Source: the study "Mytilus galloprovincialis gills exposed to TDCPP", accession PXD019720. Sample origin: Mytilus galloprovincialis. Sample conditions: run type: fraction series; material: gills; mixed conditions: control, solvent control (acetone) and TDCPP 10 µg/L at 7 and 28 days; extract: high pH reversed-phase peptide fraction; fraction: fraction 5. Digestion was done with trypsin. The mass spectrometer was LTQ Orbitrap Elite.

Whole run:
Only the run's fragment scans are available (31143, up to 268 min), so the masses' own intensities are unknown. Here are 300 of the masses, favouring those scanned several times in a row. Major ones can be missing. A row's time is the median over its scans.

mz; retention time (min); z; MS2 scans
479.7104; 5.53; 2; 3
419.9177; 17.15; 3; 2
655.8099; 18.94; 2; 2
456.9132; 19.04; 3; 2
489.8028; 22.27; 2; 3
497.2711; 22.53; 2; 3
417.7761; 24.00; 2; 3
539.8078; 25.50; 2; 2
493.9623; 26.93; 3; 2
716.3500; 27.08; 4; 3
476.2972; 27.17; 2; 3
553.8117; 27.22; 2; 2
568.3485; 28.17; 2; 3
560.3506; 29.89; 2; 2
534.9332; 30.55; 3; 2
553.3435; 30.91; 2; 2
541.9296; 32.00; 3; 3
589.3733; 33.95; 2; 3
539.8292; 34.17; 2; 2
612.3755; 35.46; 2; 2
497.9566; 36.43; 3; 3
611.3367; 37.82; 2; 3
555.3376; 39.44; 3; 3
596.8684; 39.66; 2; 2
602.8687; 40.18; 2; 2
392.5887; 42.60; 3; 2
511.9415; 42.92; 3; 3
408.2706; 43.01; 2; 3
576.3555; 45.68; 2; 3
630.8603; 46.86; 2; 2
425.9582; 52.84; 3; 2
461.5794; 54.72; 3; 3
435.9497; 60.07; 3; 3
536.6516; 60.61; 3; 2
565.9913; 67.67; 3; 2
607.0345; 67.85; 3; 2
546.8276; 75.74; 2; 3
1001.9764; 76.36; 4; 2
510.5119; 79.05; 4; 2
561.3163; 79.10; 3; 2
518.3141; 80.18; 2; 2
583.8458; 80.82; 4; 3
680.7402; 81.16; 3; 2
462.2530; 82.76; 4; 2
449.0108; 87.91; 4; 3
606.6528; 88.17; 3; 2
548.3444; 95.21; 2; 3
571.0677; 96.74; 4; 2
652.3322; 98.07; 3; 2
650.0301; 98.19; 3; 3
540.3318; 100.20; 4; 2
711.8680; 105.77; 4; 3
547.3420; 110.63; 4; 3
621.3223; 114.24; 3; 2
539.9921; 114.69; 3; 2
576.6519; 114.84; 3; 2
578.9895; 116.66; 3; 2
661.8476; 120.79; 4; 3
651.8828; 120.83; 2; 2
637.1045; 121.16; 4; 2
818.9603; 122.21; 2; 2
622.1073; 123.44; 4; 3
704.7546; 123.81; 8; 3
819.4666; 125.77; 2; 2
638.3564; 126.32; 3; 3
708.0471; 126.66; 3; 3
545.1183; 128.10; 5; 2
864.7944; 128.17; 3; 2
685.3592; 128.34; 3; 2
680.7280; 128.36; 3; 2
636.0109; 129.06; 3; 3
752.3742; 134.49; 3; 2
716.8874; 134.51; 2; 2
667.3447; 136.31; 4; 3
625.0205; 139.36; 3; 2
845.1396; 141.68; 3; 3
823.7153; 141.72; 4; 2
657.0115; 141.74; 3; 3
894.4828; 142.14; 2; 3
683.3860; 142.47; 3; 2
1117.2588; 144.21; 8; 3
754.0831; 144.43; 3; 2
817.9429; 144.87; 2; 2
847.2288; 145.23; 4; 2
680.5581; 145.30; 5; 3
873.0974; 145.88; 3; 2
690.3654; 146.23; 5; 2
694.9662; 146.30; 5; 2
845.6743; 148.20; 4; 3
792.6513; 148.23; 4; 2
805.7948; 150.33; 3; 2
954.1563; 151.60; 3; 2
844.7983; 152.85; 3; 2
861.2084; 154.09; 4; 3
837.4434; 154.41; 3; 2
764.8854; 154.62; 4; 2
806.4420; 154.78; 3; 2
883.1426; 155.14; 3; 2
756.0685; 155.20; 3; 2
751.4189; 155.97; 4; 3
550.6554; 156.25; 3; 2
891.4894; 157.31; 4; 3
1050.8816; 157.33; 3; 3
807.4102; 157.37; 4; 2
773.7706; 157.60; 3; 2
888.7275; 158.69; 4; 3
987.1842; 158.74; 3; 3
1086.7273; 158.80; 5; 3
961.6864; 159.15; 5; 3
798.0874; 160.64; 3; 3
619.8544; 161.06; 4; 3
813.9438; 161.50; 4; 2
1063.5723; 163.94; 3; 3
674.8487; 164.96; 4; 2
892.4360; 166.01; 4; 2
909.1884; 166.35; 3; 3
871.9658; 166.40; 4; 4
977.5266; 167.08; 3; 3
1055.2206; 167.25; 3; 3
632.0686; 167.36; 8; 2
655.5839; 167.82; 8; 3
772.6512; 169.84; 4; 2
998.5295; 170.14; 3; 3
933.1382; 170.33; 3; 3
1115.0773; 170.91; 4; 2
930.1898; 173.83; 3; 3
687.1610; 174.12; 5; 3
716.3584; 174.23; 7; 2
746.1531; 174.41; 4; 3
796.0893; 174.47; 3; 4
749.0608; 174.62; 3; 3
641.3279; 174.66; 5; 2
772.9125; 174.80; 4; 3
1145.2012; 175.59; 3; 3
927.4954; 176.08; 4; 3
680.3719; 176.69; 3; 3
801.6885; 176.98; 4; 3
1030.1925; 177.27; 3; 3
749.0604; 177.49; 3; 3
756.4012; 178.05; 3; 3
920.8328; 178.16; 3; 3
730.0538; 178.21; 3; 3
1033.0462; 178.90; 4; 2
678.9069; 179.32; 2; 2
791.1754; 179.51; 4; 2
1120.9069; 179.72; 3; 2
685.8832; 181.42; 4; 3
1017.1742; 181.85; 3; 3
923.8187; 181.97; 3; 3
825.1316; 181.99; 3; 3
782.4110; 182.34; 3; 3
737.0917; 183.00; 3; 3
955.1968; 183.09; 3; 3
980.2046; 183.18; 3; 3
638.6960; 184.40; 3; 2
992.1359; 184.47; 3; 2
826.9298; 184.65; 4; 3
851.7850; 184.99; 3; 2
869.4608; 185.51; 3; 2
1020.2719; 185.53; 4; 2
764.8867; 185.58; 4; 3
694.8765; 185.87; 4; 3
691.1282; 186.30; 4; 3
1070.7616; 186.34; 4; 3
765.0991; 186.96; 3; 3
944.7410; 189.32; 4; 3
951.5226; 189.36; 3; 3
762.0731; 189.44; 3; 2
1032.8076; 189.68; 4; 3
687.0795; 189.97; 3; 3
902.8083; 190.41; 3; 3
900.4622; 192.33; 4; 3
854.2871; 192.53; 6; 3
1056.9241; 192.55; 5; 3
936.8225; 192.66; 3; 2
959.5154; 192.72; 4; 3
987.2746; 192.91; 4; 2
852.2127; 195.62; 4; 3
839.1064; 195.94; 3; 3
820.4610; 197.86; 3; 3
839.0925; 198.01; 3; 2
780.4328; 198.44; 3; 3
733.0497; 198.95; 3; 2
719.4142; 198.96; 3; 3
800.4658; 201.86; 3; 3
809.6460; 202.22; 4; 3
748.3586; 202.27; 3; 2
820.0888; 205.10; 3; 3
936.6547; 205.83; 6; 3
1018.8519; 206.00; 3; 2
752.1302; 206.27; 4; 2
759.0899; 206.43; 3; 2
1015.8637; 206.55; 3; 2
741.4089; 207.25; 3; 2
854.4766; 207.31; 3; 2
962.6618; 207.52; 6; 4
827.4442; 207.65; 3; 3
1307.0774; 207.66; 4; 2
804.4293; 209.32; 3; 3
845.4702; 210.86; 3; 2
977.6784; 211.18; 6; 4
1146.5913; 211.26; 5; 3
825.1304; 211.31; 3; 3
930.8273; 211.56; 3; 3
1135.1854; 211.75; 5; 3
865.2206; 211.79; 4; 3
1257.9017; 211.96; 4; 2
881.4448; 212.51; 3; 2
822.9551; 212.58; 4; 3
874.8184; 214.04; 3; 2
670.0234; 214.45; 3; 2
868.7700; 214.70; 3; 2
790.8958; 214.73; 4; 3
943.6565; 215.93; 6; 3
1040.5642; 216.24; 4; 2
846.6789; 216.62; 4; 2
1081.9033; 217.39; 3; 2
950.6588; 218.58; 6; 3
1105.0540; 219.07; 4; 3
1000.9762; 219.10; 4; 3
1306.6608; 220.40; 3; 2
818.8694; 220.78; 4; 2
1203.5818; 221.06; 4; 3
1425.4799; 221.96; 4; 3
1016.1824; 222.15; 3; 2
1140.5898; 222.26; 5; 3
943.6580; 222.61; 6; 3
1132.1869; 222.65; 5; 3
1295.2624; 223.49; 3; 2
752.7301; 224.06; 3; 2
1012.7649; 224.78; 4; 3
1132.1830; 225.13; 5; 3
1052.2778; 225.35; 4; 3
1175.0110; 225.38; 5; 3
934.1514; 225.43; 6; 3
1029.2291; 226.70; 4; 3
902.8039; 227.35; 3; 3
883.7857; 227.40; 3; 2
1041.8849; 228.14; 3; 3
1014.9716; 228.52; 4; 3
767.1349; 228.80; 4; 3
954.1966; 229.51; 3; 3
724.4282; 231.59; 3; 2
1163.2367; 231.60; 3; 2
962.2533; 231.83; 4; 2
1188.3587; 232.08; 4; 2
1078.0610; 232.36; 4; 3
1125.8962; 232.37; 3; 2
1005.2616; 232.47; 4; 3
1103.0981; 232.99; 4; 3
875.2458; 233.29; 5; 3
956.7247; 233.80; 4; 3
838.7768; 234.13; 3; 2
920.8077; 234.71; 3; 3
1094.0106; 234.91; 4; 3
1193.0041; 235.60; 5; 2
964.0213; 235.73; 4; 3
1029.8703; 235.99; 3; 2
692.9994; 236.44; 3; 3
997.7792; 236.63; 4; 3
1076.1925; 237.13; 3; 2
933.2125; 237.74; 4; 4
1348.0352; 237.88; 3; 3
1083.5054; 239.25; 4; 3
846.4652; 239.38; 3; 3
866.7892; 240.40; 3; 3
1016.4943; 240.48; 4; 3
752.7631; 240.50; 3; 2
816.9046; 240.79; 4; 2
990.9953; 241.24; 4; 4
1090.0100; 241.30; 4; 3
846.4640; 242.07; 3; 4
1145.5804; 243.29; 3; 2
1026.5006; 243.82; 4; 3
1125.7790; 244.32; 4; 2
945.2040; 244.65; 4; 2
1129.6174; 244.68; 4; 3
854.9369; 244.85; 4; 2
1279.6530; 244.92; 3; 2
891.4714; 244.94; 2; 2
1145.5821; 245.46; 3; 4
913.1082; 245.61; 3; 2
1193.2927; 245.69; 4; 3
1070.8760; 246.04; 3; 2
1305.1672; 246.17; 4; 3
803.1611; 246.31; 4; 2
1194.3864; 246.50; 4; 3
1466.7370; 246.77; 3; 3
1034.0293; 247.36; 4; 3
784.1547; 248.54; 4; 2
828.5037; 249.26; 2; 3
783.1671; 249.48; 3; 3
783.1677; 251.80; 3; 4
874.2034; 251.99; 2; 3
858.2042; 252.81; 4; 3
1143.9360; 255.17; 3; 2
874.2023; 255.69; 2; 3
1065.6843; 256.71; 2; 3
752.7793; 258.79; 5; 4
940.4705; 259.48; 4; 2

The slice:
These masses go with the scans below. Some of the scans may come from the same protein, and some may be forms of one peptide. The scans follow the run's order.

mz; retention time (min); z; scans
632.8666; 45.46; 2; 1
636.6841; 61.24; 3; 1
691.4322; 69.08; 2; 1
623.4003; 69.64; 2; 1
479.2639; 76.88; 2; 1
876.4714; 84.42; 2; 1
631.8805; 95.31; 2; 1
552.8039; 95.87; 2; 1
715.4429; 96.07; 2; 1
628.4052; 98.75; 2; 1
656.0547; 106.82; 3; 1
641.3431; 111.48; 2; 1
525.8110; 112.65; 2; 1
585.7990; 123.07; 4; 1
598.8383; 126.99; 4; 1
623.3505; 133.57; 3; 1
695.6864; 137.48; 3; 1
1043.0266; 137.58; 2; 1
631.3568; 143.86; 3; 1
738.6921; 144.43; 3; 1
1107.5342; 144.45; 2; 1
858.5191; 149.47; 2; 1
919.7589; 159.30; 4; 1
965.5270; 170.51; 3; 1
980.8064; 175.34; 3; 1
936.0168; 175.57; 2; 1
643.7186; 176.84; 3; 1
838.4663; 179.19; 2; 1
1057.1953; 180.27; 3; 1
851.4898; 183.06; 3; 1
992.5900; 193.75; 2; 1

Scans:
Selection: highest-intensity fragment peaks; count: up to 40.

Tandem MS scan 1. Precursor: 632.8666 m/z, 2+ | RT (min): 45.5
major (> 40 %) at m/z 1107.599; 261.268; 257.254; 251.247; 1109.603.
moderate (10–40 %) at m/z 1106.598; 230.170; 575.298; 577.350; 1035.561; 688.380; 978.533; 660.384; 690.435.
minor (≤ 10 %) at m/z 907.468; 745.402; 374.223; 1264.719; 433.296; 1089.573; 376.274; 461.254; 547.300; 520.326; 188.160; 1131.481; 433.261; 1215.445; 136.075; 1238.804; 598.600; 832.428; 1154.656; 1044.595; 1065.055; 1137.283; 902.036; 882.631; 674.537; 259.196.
Top candidate: (tmt)-GSSNIGSGK(tmt)
Confidence: 99%
Other possibilities: none found
Fragment annotation: 376.274 y1+ | 433.296 y2+ | 520.326 y3+ | 577.350 y4+ | 690.435 y5+ | 978.533 y8+ | 374.223 b2+ | 461.254 b3+ | 575.298 b4+ | 688.380 b5+ | 745.402 b6+ | 832.428 b7+ | 259.196 a1+ | 433.261 a3+ | 547.300 a4+ | 660.384 a5+ | 1264.719 precursor+ | 230.170 tag ion

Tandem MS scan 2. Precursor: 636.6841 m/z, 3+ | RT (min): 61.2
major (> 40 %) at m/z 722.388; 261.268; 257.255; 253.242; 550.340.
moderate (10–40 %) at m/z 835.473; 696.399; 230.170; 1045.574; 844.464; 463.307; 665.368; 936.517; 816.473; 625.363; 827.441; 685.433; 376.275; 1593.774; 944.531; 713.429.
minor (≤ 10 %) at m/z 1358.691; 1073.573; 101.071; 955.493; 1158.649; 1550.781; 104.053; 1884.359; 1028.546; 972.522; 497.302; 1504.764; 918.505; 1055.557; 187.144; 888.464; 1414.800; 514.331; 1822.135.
Top candidate: (tmt)-RQQAMQTLGDSSK(tmt)
Confidence: 99%
Other possibilities: none found
Fragment annotation: 376.275 y1+ | 463.307 y2+ | 550.340 y3+ | 665.368 y4+ | 722.388 y5+ | 835.473 y6+ | 936.517 y7+ | 514.331 b2+ | 713.429 b4+ | 844.464 b5+ | 972.522 b6+ | 1073.573 b7+ | 1358.691 b10+ | 918.505 y7-H2O+ | 1504.764 y12-H2O+ | 497.302 b2-NH3+ | 625.363 b3-NH3+ | 696.399 b4-NH3+ | 827.441 b5-NH3+ | 955.493 b6-NH3+ | 1055.557 b7-H2O+ | 685.433 a4+ | 816.473 a5+ | 944.531 a6+ | 1045.574 a7+ | 101.071 immonium Q | 104.053 immonium M | 230.170 tag ion

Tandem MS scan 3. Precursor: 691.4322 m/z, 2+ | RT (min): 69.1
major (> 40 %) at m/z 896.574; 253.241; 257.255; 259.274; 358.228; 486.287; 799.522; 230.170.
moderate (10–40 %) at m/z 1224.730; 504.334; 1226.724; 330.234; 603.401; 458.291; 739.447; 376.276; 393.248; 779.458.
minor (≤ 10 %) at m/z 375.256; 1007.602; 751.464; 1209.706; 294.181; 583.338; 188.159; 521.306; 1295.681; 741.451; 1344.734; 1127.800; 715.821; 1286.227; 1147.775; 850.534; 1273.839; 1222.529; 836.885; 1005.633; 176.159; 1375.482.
Top candidate: (tmt)-QQPPVVQK(tmt)
Confidence: 99%
Other possibilities: none found
Fragment annotation: 376.276 y1+ | 504.334 y2+ | 603.401 y3+ | 799.522 y5+ | 896.574 y6+ | 358.228 b1+ | 486.287 b2+ | 583.338 b3+ | 779.458 b5+ | 1007.602 y7-NH3+ | 330.234 a1+ | 458.291 a2+ | 751.464 a5+ | 294.181 int. PPV | 393.248 int. PPVV | 521.306 int. PPVVQ | 230.170 tag ion

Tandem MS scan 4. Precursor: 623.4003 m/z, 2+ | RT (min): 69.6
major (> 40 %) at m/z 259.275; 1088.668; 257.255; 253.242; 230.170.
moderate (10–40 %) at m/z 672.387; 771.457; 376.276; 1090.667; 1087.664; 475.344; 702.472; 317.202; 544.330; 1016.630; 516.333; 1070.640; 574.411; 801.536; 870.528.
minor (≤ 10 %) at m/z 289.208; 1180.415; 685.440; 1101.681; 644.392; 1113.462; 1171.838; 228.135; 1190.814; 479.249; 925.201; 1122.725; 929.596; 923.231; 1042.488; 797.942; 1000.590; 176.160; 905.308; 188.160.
Top candidate: (tmt)-SQVQVVK(tmt)
Confidence: 99%
Other possibilities: none found
Fragment annotation: 376.276 y1+ | 475.344 y2+ | 574.411 y3+ | 702.472 y4+ | 801.536 y5+ | 929.596 y6+ | 317.202 b1+ | 544.330 b3+ | 672.387 b4+ | 771.457 b5+ | 870.528 b6+ | 685.440 y4-NH3+ | 289.208 a1+ | 516.333 a3+ | 644.392 a4+ | 230.170 tag ion

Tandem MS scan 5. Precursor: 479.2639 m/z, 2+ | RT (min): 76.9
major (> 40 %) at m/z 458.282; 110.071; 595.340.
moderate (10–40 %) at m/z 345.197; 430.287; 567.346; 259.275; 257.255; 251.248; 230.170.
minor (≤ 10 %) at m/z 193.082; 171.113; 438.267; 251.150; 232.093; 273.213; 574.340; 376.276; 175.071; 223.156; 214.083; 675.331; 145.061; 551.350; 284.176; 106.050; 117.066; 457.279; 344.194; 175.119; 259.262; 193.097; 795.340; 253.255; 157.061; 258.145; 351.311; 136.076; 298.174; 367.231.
Top candidate: none found

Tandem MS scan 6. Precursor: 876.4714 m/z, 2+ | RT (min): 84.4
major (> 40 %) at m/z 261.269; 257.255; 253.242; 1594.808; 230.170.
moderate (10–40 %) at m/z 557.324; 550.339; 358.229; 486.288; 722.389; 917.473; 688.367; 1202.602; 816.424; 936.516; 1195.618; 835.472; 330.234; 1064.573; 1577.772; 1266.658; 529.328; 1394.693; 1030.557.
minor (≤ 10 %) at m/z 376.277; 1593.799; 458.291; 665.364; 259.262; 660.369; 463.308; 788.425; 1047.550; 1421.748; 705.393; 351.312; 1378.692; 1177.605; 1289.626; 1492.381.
Relative to scan 2, this peptide measures about 156.10 Da lighter. The peaks in common include that scan's y1+, y2+, y3+, y4+, y5+, y6+ and y7+. Moved by the same mass: that scan's b2+ to 358.229 (b1+ here), b4+ to 557.324 (b3+ here), b5+ to 688.367 (b4+ here), b6+ to 816.424 (b5+ here), b7+ to 917.473 (b6+ here).
Top candidate: (tmt)-QQAMQTLGDSSK(tmt)
Confidence: 99%
Other possibilities: none found
Fragment annotation: 376.277 y1+ | 463.308 y2+ | 550.339 y3+ | 665.364 y4+ | 722.389 y5+ | 835.472 y6+ | 936.516 y7+ | 1064.573 y8+ | 1195.618 y9+ | 1266.658 y10+ | 358.229 b1+ | 486.288 b2+ | 557.324 b3+ | 688.367 b4+ | 816.424 b5+ | 917.473 b6+ | 1030.557 b7+ | 1202.602 b9+ | 1289.626 b10+ | 1047.550 y8-NH3+ | 1177.605 y9-H2O+ | 330.234 a1+ | 458.291 a2+ | 529.328 a3+ | 660.369 a4+ | 788.425 a5+ | 230.170 tag ion

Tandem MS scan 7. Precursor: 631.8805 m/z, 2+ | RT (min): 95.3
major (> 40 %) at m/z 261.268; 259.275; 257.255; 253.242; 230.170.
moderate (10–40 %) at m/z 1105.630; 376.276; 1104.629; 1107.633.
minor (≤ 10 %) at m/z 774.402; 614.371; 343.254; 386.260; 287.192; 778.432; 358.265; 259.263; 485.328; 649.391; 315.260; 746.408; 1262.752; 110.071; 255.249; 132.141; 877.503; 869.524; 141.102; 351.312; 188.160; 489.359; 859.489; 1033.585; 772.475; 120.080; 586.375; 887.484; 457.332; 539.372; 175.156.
Top candidate: (tmt)-GVVEC(cam)LK(tmt)
Confidence: 99%
Other possibilities: none found
Fragment annotation: 376.276 y1+ | 489.359 y2+ | 649.391 y3+ | 778.432 y4+ | 877.503 y5+ | 287.192 b1+ | 386.260 b2+ | 485.328 b3+ | 614.371 b4+ | 774.402 b5+ | 887.484 b6+ | 859.489 y5-H2O+ | 358.265 a2+ | 457.332 a3+ | 586.375 a4+ | 746.408 a5+ | 1262.752 precursor+ | 230.170 tag ion

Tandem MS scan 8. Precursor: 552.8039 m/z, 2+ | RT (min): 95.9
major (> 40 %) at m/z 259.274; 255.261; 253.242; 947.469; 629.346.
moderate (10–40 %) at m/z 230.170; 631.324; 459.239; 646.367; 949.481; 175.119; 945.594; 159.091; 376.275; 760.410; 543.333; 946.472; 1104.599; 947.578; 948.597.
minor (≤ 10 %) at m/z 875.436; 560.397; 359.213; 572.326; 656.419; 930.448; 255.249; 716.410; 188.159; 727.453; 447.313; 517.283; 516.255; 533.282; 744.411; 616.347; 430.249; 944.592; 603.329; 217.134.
Top candidate: (tmt)-GGDLGPFGR
Confidence: 98%
Other possibilities: none found
Fragment annotation: 175.119 y1+ | 533.282 y5+ | 646.367 y6+ | 459.239 b3+ | 572.326 b4+ | 629.346 b5+ | 516.255 y5-NH3+ | 1104.599 precursor+ | 230.170 tag ion

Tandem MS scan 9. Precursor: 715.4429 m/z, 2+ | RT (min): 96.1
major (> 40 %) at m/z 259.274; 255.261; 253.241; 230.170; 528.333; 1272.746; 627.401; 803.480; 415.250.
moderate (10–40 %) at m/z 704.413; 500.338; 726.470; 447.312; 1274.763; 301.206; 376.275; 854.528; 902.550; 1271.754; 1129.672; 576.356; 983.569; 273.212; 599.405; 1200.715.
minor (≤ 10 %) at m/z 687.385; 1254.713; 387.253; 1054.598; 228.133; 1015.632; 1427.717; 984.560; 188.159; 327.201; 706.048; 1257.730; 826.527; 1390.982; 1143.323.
Top candidate: (tmt)-ANLVVQEAK(tmt)
Confidence: 99%
Other possibilities: none found
Fragment annotation: 376.275 y1+ | 447.312 y2+ | 576.356 y3+ | 704.413 y4+ | 803.480 y5+ | 902.550 y6+ | 1015.632 y7+ | 1129.672 y8+ | 301.206 b1+ | 415.250 b2+ | 528.333 b3+ | 627.401 b4+ | 726.470 b5+ | 854.528 b6+ | 983.569 b7+ | 1054.598 b8+ | 687.385 y4-NH3+ | 273.212 a1+ | 387.253 a2+ | 500.338 a3+ | 599.405 a4+ | 826.527 a6+ | 228.133 int. NL | 327.201 int. NLV | 230.170 tag ion

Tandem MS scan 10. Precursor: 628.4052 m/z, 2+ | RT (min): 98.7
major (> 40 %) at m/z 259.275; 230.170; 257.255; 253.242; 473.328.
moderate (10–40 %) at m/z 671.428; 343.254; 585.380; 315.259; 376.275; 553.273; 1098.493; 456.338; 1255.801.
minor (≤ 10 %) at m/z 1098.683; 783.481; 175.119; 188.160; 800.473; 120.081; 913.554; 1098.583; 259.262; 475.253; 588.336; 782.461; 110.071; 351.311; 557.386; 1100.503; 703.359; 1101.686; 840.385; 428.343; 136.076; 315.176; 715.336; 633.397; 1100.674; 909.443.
Top candidate: (tmt)-LIEPTPK(tmt)
Confidence: 95%
Other possibilities: none found
Fragment annotation: 376.275 y1+ | 473.328 y2+ | 671.428 y4+ | 800.473 y5+ | 913.554 y6+ | 343.254 b1+ | 456.338 b2+ | 585.380 b3+ | 783.481 b5+ | 782.461 y5-H2O+ | 315.259 a1+ | 428.343 a2+ | 557.386 a3+ | 1255.801 precursor+ | 230.170 tag ion

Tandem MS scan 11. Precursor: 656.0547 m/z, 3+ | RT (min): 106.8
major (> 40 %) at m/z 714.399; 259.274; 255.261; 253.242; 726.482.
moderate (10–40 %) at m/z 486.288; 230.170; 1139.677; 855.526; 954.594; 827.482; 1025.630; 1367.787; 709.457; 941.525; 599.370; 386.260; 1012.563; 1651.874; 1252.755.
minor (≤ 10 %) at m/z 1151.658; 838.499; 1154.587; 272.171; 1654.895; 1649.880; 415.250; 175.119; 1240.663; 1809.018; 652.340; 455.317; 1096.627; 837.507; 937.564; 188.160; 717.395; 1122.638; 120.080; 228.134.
Top candidate: (tmt)-GGAALDLNAVEPK(tmt)PR
Confidence: 99%
Other possibilities: none found
Fragment annotation: 175.119 y1+ | 272.171 y2+ | 726.482 y4+ | 855.526 y5+ | 954.594 y6+ | 1025.630 y7+ | 1139.677 y8+ | 1252.755 y9+ | 1367.787 y10+ | 415.250 b3+ | 486.288 b4+ | 599.370 b5+ | 714.399 b6+ | 827.482 b7+ | 941.525 b8+ | 1012.563 b9+ | 1240.663 b11+ | 709.457 y4-NH3+ | 837.507 y5-H2O+ | 838.499 y5-NH3+ | 937.564 y6-NH3+ | 1122.638 y8-NH3+ | 228.134 int. LN | 455.317 int. PK(tmt) | 230.170 tag ion

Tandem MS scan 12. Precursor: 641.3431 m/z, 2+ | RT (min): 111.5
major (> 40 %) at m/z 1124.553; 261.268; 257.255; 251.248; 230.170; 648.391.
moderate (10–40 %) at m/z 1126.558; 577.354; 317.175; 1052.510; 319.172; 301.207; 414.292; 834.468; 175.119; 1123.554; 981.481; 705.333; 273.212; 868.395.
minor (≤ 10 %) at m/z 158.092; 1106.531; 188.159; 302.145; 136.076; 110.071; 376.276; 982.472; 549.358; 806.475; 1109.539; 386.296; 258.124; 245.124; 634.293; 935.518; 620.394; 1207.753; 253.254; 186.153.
Top candidate: (tmt)-ALYAWEGSR
Confidence: 99%
Other possibilities: none found
Fragment annotation: 175.119 y1+ | 319.172 y3+ | 634.293 y5+ | 705.333 y6+ | 868.395 y7+ | 981.481 y8+ | 301.207 b1+ | 414.292 b2+ | 577.354 b3+ | 648.391 b4+ | 834.468 b5+ | 158.092 y1-NH3+ | 245.124 y2-NH3+ | 302.145 y3-NH3+ | 273.212 a1+ | 386.296 a2+ | 549.358 a3+ | 620.394 a4+ | 806.475 a5+ | 136.076 immonium Y | 230.170 tag ion

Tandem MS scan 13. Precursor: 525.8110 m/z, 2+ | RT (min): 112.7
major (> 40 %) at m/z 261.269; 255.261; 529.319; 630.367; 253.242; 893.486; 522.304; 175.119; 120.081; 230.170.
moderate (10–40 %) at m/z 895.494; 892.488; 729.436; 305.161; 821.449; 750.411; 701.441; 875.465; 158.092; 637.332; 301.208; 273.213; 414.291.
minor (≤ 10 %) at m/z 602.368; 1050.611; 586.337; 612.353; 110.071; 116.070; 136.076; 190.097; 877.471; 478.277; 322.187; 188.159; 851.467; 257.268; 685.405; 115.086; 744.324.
Top candidate: (tmt)-ALDTVFR
Confidence: 85%
Other possibilities: none of these - 15%
Fragment annotation: 175.119 y1+ | 322.187 y2+ | 522.304 y4+ | 637.332 y5+ | 750.411 y6+ | 301.208 b1+ | 414.291 b2+ | 529.319 b3+ | 630.367 b4+ | 729.436 b5+ | 158.092 y1-NH3+ | 305.161 y2-NH3+ | 612.353 b4-H2O+ | 273.213 a1+ | 602.368 a4+ | 701.441 a5+ | 1050.611 precursor+ | 120.081 immonium F | 230.170 tag ion

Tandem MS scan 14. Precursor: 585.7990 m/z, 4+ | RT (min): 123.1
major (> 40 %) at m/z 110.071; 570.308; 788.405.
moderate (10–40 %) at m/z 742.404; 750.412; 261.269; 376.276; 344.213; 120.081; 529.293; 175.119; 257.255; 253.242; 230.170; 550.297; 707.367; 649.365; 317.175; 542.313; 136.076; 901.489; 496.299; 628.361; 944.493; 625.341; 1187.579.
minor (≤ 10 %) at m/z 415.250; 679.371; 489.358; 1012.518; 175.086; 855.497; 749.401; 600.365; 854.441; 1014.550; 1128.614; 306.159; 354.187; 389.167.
Top candidate: (tmt)-NPEHFWLNEGHTVFVER
Confidence: 99%
Other possibilities: none found
Fragment annotation: 175.119 y1+ | 550.297 y4+ | 649.365 y5+ | 750.412 y6+ | 944.493 y8+ | 1187.579 y10+ | 344.213 b1+ | 570.308 b3+ | 707.367 b4+ | 354.187 b4++ | 854.441 b5+ | 542.313 a3+ | 679.371 a4+ | 110.071 immonium H | 120.081 immonium F | 230.170 tag ion

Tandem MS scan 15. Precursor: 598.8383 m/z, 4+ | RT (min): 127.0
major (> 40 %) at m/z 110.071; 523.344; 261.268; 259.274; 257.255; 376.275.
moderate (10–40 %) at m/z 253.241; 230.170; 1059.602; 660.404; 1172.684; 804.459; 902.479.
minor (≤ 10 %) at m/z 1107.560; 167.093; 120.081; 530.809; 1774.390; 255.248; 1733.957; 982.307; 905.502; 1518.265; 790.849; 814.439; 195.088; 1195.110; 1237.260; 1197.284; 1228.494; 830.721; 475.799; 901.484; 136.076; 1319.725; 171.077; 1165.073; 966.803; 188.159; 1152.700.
Top candidate: (tmt)-K(tmt)LEDDIISDTSGHFK(tmt)
Confidence: 99%
Other possibilities: none found
Fragment annotation: 376.275 y1+ | 523.344 y2+ | 660.404 y3+ | 804.459 y5+ | 905.502 y6+ | 1107.560 y8+ | 1059.602 b5+ | 1172.684 b6+ | 167.093 int. GH-CO | 195.088 int. GH | 110.071 immonium H | 120.081 immonium F | 230.170 tag ion

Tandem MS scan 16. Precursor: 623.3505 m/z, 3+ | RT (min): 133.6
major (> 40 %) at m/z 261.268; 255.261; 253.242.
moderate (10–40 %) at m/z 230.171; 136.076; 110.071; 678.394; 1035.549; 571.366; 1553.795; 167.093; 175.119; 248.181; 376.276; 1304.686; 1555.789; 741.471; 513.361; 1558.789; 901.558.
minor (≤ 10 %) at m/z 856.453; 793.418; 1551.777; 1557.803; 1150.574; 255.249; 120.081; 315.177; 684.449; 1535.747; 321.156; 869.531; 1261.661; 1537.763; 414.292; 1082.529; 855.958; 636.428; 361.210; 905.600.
Top candidate: (tmt)-MK(tmt)DLEDNLLYR
Confidence: 99%
Other possibilities: none found
Fragment annotation: 175.119 y1+ | 678.394 y5+ | 793.418 y6+ | 1035.549 y8+ | 1150.574 y9+ | 361.210 b1+ | 1304.686 b7+ | 321.156 y2-NH3+ | 136.076 immonium Y | 230.171 tag ion

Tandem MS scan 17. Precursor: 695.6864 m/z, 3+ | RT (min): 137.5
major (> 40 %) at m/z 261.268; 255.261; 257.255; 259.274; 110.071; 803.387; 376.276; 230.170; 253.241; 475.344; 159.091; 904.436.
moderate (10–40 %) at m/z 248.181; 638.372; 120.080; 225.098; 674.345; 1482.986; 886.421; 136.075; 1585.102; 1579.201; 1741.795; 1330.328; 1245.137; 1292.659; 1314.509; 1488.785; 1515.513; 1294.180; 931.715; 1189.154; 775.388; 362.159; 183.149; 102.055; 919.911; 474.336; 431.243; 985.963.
Top candidate: (tmt)-NSWGETWGDQGYVK(tmt)
Confidence: 90%
Other possibilities: none found
Fragment annotation: 376.276 y1+ | 475.344 y2+ | 431.243 b2+ | 674.345 b4+ | 803.387 b5+ | 904.436 b6+ | 886.421 b6-H2O+ | 775.388 a5+ | 102.055 immonium E | 136.075 immonium Y | 159.091 immonium W | 230.170 tag ion

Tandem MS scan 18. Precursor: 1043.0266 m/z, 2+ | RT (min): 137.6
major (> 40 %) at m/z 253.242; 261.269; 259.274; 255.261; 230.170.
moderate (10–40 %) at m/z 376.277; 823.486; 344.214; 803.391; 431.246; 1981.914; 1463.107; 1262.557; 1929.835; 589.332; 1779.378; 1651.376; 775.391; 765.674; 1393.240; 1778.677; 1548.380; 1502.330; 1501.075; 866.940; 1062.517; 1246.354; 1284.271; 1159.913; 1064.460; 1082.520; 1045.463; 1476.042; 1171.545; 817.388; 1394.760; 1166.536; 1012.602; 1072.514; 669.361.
Same neutral mass as scan 17, in a different charge state and at about the same time. Recurring here: that scan's b2+, b5+ and y1+.
Top candidate: (tmt)-NSWGETWGDQGYVK(tmt)
Confidence: 90%
Other possibilities: none found
Fragment annotation: 376.277 y1+ | 823.486 y5+ | 344.214 b1+ | 431.246 b2+ | 803.391 b5+ | 1262.557 b9+ | 1072.514 b7-H2O+ | 589.332 a3+ | 775.391 a5+ | 230.170 tag ion

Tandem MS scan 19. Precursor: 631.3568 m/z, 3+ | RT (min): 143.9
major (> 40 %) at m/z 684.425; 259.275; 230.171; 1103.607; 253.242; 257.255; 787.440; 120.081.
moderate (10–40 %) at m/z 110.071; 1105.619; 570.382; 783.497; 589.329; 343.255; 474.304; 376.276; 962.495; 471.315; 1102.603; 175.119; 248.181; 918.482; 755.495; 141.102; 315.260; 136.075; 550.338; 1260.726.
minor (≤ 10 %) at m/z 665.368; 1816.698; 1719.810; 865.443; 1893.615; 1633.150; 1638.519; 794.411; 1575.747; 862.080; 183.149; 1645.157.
Top candidate: (tmt)-LAGVNVFPAEDSSK(tmt)
Confidence: 99%
Other possibilities: none found
Fragment annotation: 376.276 y1+ | 550.338 y3+ | 665.368 y4+ | 794.411 y5+ | 865.443 y6+ | 962.495 y7+ | 343.255 b1+ | 471.315 b3+ | 570.382 b4+ | 684.425 b5+ | 783.497 b6+ | 315.260 a1+ | 755.495 a6+ | 120.081 immonium F | 230.171 tag ion

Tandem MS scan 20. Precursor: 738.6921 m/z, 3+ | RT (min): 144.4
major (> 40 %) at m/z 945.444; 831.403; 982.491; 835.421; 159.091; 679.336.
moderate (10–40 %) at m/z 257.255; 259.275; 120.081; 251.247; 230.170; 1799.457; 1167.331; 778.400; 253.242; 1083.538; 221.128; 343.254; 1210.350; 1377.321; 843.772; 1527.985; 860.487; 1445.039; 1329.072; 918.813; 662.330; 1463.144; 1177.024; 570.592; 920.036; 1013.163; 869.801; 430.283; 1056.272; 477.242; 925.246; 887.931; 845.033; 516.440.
Top candidate: (tmt)-ISNDGDNWTFGVTTSAGSR
Confidence: 99%
Other possibilities: none found
Fragment annotation: 477.242 y5+ | 679.336 y7+ | 778.400 y8+ | 835.421 y9+ | 982.491 y10+ | 1083.538 y11+ | 343.254 b1+ | 430.283 b2+ | 831.403 b6+ | 945.444 b7+ | 120.081 immonium F | 159.091 immonium W | 230.170 tag ion

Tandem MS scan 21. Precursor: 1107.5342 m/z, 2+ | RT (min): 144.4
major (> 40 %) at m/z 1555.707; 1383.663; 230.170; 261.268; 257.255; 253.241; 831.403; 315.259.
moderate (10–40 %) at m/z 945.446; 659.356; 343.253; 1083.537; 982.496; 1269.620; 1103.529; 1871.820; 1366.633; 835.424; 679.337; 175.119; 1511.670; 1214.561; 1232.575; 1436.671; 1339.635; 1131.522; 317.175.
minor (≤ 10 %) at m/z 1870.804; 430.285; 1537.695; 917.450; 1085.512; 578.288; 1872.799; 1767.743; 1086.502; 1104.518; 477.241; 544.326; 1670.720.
The same neutral mass as scan 20, in a different charge state and at about the same time. Recurring here: that scan's b2+, b6+, b7+, y5+, y7+, y9+, y10+ and y11+.
Top candidate: (tmt)-ISNDGDNWTFGVTTSAGSR
Confidence: 99%
Other possibilities: none found
Fragment annotation: 175.119 y1+ | 477.241 y5+ | 578.288 y6+ | 679.337 y7+ | 835.424 y9+ | 982.496 y10+ | 1083.537 y11+ | 1269.620 y12+ | 1383.663 y13+ | 1555.707 y15+ | 1871.820 y18+ | 343.253 b1+ | 430.285 b2+ | 544.326 b3+ | 659.356 b4+ | 831.403 b6+ | 945.446 b7+ | 1131.522 b8+ | 1232.575 b9+ | 1436.671 b11+ | 1366.633 y13-NH3+ | 1537.695 y15-H2O+ | 1767.743 y17-NH3+ | 1214.561 b9-H2O+ | 315.259 a1+ | 917.450 a7+ | 1103.529 a8+ | 230.170 tag ion

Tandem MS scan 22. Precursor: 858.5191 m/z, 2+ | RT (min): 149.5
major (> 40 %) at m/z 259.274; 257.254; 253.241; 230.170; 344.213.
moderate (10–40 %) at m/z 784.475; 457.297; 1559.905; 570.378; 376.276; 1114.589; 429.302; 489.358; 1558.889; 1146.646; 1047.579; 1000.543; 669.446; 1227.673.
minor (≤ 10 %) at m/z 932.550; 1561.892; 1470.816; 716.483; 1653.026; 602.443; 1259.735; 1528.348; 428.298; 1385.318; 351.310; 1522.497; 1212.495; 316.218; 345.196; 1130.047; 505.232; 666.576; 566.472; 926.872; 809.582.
Top candidate: (tmt)-NIIVDESNILK(tmt)
Confidence: 99%
Other possibilities: none found
Fragment annotation: 376.276 y1+ | 489.358 y2+ | 602.443 y3+ | 716.483 y4+ | 932.550 y6+ | 1047.579 y7+ | 1146.646 y8+ | 1259.735 y9+ | 344.213 b1+ | 457.297 b2+ | 570.378 b3+ | 669.446 b4+ | 784.475 b5+ | 1000.543 b7+ | 1114.589 b8+ | 1227.673 b9+ | 316.218 a1+ | 429.302 a2+ | 230.170 tag ion

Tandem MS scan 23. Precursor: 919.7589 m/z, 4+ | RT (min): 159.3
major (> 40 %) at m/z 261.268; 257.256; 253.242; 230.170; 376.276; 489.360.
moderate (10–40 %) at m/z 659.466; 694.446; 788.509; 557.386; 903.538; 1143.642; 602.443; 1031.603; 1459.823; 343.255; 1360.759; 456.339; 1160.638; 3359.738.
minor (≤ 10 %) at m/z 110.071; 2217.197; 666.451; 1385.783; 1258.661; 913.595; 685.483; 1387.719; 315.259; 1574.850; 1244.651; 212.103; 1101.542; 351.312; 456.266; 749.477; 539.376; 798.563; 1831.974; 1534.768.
Top candidate: (tmt)-PEENSK(tmt)DEFPK(tmt)IDVSLEQDEGILK(tmt)
Confidence: 99%
Other possibilities: none found
Fragment annotation: 376.276 y1+ | 489.360 y2+ | 602.443 y3+ | 659.466 y4+ | 788.509 y5+ | 903.538 y6+ | 1031.603 y7+ | 1160.638 y8+ | 1360.759 y10+ | 1459.823 y11+ | 1574.850 y12+ | 456.266 b2+ | 1143.642 b6+ | 1258.661 b7+ | 1387.719 b8+ | 1534.768 b9+ | 2217.197 b13+ | 230.170 tag ion

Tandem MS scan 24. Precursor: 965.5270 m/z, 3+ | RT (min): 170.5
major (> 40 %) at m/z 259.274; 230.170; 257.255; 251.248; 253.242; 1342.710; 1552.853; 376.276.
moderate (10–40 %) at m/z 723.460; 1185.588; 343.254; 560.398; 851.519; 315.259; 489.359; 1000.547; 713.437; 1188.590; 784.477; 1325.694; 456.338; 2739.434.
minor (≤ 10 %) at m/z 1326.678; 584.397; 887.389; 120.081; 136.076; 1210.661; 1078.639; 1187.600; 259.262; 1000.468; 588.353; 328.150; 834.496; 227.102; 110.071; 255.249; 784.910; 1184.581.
Top candidate: (tmt)-LLQEATDRADPETFNLQYAIK(tmt)
Confidence: 99%
Other possibilities: none found
Fragment annotation: 376.276 y1+ | 489.359 y2+ | 560.398 y3+ | 723.460 y4+ | 851.519 y5+ | 1078.639 y7+ | 1552.853 y11+ | 343.254 b1+ | 456.338 b2+ | 584.397 b3+ | 713.437 b4+ | 784.477 b5+ | 1000.547 b7+ | 1342.710 b10+ | 784.910 b12++ | 834.496 y5-NH3+ | 1210.661 b9-NH3+ | 1325.694 b10-NH3+ | 315.259 a1+ | 227.102 int. PE | 328.150 int. PET | 120.081 immonium F | 136.076 immonium Y | 230.170 tag ion

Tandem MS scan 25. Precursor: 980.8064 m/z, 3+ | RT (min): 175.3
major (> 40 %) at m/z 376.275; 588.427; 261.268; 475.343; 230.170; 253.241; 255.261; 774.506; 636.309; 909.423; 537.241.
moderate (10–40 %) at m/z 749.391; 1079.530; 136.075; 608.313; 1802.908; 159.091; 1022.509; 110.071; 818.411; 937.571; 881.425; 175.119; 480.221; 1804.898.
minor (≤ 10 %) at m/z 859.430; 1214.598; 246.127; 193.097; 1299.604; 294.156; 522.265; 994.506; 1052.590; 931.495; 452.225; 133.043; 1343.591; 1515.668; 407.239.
Top candidate: NLDHGVLC(cam)IGYGTDDSGNDYWLVK(tmt)
Confidence: 99%
Other possibilities: none found
Fragment annotation: 376.275 y1+ | 475.343 y2+ | 588.427 y3+ | 774.506 y4+ | 937.571 y5+ | 1052.590 y6+ | 480.221 b4+ | 537.241 b5+ | 636.309 b6+ | 749.391 b7+ | 909.423 b8+ | 1022.509 b9+ | 1079.530 b10+ | 1299.604 b12+ | 452.225 a4+ | 608.313 a6+ | 881.425 a8+ | 994.506 a9+ | 294.156 int. HGV | 407.239 int. HGVL | 110.071 immonium H | 133.043 immonium C(cam) | 136.075 immonium Y | 159.091 immonium W | 230.170 tag ion

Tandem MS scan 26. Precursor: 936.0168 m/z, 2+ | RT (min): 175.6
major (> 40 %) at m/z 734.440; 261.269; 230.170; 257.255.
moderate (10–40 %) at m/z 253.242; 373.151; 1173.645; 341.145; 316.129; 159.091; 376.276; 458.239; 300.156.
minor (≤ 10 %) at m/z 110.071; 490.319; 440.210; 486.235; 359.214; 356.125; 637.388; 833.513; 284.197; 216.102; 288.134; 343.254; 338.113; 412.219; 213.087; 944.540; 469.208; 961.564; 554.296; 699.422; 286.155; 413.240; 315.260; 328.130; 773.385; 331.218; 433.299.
Top candidate: WEGLIVPDQVPFNK(tmt)
Confidence: 99%
Other possibilities: none found
Fragment annotation: 376.276 y1+ | 490.319 y2+ | 637.388 y3+ | 734.440 y4+ | 833.513 y5+ | 961.564 y6+ | 1173.645 y8+ | 316.129 b2+ | 373.151 b3+ | 486.235 b4+ | 944.540 y6-NH3+ | 288.134 a2+ | 458.239 a4+ | 213.087 int. PD | 284.197 int. GLI | 300.156 int. EGL | 341.145 int. PDQ | 413.240 int. EGLI | 440.210 int. VPDQ | 159.091 immonium W | 230.170 tag ion

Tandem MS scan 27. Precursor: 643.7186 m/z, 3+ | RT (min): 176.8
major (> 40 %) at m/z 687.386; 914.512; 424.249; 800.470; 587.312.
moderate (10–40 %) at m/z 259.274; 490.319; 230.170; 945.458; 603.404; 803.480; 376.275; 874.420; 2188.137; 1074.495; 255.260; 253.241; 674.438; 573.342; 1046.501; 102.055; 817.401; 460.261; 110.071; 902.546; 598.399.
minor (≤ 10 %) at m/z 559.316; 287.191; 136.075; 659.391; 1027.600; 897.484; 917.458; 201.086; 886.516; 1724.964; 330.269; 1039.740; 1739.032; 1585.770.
Top candidate: (tmt)-ETLNINIVEALNK(tmt)
Confidence: 99%
Other possibilities: none found
Fragment annotation: 376.275 y1+ | 490.319 y2+ | 603.404 y3+ | 674.438 y4+ | 803.480 y5+ | 902.546 y6+ | 460.261 b2+ | 573.342 b3+ | 687.386 b4+ | 800.470 b5+ | 914.512 b6+ | 1027.600 b7+ | 897.484 b6-NH3+ | 659.391 a4+ | 886.516 a6+ | 201.086 int. EA | 102.055 immonium E | 230.170 tag ion

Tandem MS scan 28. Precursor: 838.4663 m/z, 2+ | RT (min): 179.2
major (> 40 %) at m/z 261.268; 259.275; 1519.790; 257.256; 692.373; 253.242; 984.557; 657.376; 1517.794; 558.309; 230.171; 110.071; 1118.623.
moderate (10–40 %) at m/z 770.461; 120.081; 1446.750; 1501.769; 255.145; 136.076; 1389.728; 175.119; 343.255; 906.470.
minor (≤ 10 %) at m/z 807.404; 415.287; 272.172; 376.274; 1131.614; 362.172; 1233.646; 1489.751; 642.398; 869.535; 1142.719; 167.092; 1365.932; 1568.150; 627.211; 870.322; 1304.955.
Top candidate: (tmt)-GGVDVIVDFVSSPR
Confidence: 99%
Other possibilities: none found
Fragment annotation: 175.119 y1+ | 272.172 y2+ | 692.373 y6+ | 807.404 y7+ | 906.470 y8+ | 1118.623 y10+ | 1233.646 y11+ | 1389.728 y13+ | 558.309 b4+ | 657.376 b5+ | 770.461 b6+ | 869.535 b7+ | 984.557 b8+ | 1131.614 b9+ | 255.145 y2-NH3+ | 415.287 a3+ | 362.172 int. VDF | 120.081 immonium F | 230.171 tag ion

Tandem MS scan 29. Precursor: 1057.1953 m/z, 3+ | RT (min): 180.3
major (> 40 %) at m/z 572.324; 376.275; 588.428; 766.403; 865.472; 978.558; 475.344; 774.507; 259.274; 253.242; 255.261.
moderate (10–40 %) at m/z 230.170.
Compared with scan 25, the neutral mass is about 229.17 Da heavier. Recurring here: scan 25's y1+, y2+, y3+ and y4+. Moved by the same mass: that scan's b5+ to 766.403, b6+ to 865.472, b7+ to 978.558.
Top candidate: (tmt)-NLDHGVLC(cam)IGYGTDDSGNDYWLVK(tmt)
Confidence: 90%
Other possibilities: none found
Fragment annotation: 376.275 y1+ | 475.344 y2+ | 588.428 y3+ | 774.507 y4+ | 572.324 b3+ | 766.403 b5+ | 865.472 b6+ | 978.558 b7+ | 230.170 tag ion

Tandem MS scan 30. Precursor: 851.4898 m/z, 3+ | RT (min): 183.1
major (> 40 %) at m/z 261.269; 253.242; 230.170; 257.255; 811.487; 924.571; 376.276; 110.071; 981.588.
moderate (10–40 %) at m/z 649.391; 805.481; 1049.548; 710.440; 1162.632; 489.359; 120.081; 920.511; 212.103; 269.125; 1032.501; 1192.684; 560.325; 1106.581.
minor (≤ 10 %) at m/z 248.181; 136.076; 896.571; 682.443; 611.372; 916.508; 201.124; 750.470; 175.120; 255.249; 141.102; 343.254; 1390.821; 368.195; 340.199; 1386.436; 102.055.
Top candidate: (tmt)-IGPNVTIGPNVVIEDGVC(cam)IK(tmt)
Confidence: 99%
Other possibilities: none found
Fragment annotation: 376.276 y1+ | 489.359 y2+ | 649.391 y3+ | 805.481 y5+ | 920.511 y6+ | 1049.548 y7+ | 1162.632 y8+ | 343.254 b1+ | 611.372 b4+ | 710.440 b5+ | 811.487 b6+ | 924.571 b7+ | 981.588 b8+ | 1192.684 b10+ | 1390.821 b12+ | 682.443 a5+ | 896.571 a7+ | 201.124 int. VT | 212.103 int. PN | 269.125 int. GPN | 368.195 int. GPNV | 102.055 immonium E | 230.170 tag ion

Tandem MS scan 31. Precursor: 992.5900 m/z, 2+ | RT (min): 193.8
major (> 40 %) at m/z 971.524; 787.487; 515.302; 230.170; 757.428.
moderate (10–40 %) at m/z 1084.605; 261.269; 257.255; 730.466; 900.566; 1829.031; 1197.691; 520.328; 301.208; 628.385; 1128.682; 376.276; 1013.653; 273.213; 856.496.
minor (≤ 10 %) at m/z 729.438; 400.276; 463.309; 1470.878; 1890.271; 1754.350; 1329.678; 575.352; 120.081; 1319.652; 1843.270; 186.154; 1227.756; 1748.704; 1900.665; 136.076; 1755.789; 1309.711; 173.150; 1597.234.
Top candidate: (tmt)-AVDLEVDLLGPLGSK(tmt)
Confidence: 75%
Other possibilities: none of these - 25%
Fragment annotation: 376.276 y1+ | 463.309 y2+ | 520.328 y3+ | 730.466 y5+ | 787.487 y6+ | 900.566 y7+ | 1013.653 y8+ | 1128.682 y9+ | 1227.756 y10+ | 301.208 b1+ | 400.276 b2+ | 515.302 b3+ | 628.385 b4+ | 757.428 b5+ | 856.496 b6+ | 971.524 b7+ | 1084.605 b8+ | 1197.691 b9+ | 273.213 a1+ | 729.438 a5+ | 230.170 tag ion

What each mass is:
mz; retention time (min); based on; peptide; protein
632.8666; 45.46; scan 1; (tmt)-GSSNIGSGK(tmt); PDZ domain-containing protein GIPC (A0A8B6EDJ9)
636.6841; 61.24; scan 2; (tmt)-RQQAMQTLGDSSK(tmt); Uncharacterized protein (A0A8B6EYQ6)
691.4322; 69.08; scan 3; (tmt)-QQPPVVQK(tmt); PDZ domain-containing protein GIPC (A0A8B6EDJ9)
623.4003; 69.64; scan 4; (tmt)-SQVQVVK(tmt); Dynein heavy chain, axonemal (A0A8B6FT09)
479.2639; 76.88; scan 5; unassigned; -
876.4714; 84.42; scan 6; (tmt)-QQAMQTLGDSSK(tmt); Uncharacterized protein (A0A8B6EYQ6)
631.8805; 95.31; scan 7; (tmt)-GVVEC(cam)LK(tmt); Isocitrate dehydrogenase [NAD] subunit, mitochondrial (A0A8B6BIP2)
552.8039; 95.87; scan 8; (tmt)-GGDLGPFGR; Peptidyl-prolyl cis-trans isomerase (A0A8B6C609)
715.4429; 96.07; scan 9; (tmt)-ANLVVQEAK(tmt); Dynein heavy chain, axonemal (A0A8B6FT09)
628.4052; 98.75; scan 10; (tmt)-LIEPTPK(tmt); Dynein heavy chain, axonemal (A0A8B6FT09)
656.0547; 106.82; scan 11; (tmt)-GGAALDLNAVEPK(tmt)PR; Dynein heavy chain, axonemal (A0A8B6FT09)
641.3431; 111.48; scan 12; (tmt)-ALYAWEGSR; Leukotriene A(4) hydrolase (A0A8B6ELP5)
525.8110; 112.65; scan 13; (tmt)-ALDTVFR; Band 7 domain-containing protein (A0A8B6C4D5)
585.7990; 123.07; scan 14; (tmt)-NPEHFWLNEGHTVFVER; Leukotriene A(4) hydrolase (A0A8B6ELP5)
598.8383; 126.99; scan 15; (tmt)-K(tmt)LEDDIISDTSGHFK(tmt); Annexin (A0A8B6CAA6)
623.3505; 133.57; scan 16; (tmt)-MK(tmt)DLEDNLLYR; Dynein heavy chain, axonemal (A0A8B6FT09)
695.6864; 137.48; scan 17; (tmt)-NSWGETWGDQGYVK(tmt); Cathepsin L (A0A8B6ERX1)
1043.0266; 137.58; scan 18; (tmt)-NSWGETWGDQGYVK(tmt); Cathepsin L (A0A8B6ERX1)
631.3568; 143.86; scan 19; (tmt)-LAGVNVFPAEDSSK(tmt); Cancer susceptibility candidate protein 1 (A0A8B6E1P8)
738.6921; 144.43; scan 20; (tmt)-ISNDGDNWTFGVTTSAGSR; Uncharacterized protein (A0A8B6EYQ6)
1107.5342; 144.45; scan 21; (tmt)-ISNDGDNWTFGVTTSAGSR; Uncharacterized protein (A0A8B6EYQ6)
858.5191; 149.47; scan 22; (tmt)-NIIVDESNILK(tmt); E2 ubiquitin-conjugating enzyme (A0A8B6HL49)
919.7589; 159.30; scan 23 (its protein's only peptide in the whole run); (tmt)-PEENSK(tmt)DEFPK(tmt)IDVSLEQDEGILK(tmt); peptidylprolyl isomerase (A0A8B6G566) (rests on one peptide)
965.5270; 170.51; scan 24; (tmt)-LLQEATDRADPETFNLQYAIK(tmt); Cancer susceptibility candidate protein 1 (A0A8B6E1P8)
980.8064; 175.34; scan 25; NLDHGVLC(cam)IGYGTDDSGNDYWLVK(tmt); Cathepsin L (A0A8B6ERX1)
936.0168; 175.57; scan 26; WEGLIVPDQVPFNK(tmt); E2 ubiquitin-conjugating enzyme (A0A8B6HL49)
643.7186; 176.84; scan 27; (tmt)-ETLNINIVEALNK(tmt); Band 7 domain-containing protein (A0A8B6C4D5)
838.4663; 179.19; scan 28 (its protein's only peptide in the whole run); (tmt)-GGVDVIVDFVSSPR; Enoyl reductase (ER) domain-containing protein (A0A8B6GV50) (rests on one peptide)
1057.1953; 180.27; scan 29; (tmt)-NLDHGVLC(cam)IGYGTDDSGNDYWLVK(tmt); Cathepsin L (A0A8B6ERX1)
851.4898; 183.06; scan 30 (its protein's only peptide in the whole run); (tmt)-IGPNVTIGPNVVIEDGVC(cam)IK(tmt); mannose-1-phosphate guanylyltransferase (A0A8B6H1F3) (rests on one peptide)
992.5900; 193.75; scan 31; (tmt)-AVDLEVDLLGPLGSK(tmt) (uncertain); -

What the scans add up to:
- Scans 1 and 3: 2 peptides of PDZ domain-containing protein GIPC (MGAL_10B080957, A0A8B6EDJ9). These scans cover residues 46-53 and 237-245 of its 350 residues.
- Scans 2, 6, 20 and 21: 3 peptides of Uncharacterized protein (MGAL_10B036217, A0A8B6EYQ6). These scans cover residues 30-42 and 47-65 of its 136 residues.
- Scans 4, 9, 10, 11 and 16: 5 peptides of Dynein heavy chain, axonemal (MGAL_10B085544, A0A8B6FT09). These scans cover residues 3266-3272, 3437-3445, 3766-3776, 3930-3944 and 4561-4567 of its 4635 residues.
- Scans 12 and 14: 2 peptides of Leukotriene A(4) hydrolase (MGAL_10B066083, A0A8B6ELP5). These scans cover residues 288-304 and 552-560 of its 591 residues.
- Scans 13 and 27: 2 peptides of Band 7 domain-containing protein (MGAL_10B024861, A0A8B6C4D5). These scans cover residues 141-147 and 150-162 of its 276 residues.
- Scans 17, 18, 25 and 29: 2 peptides of Cathepsin L (MGAL_10B048562, A0A8B6ERX1). These scans cover residues 308-345 of its 365 residues.
- Scans 19 and 24: 2 peptides of Cancer susceptibility candidate protein 1 (MGAL_10B002333, A0A8B6E1P8). These scans cover residues 192-212 and 623-636 of its 797 residues.
- Scans 22 and 26: 2 peptides of E2 ubiquitin-conjugating enzyme (MGAL_10B004795, A0A8B6HL49). These scans cover residues 24-48 of its 154 residues.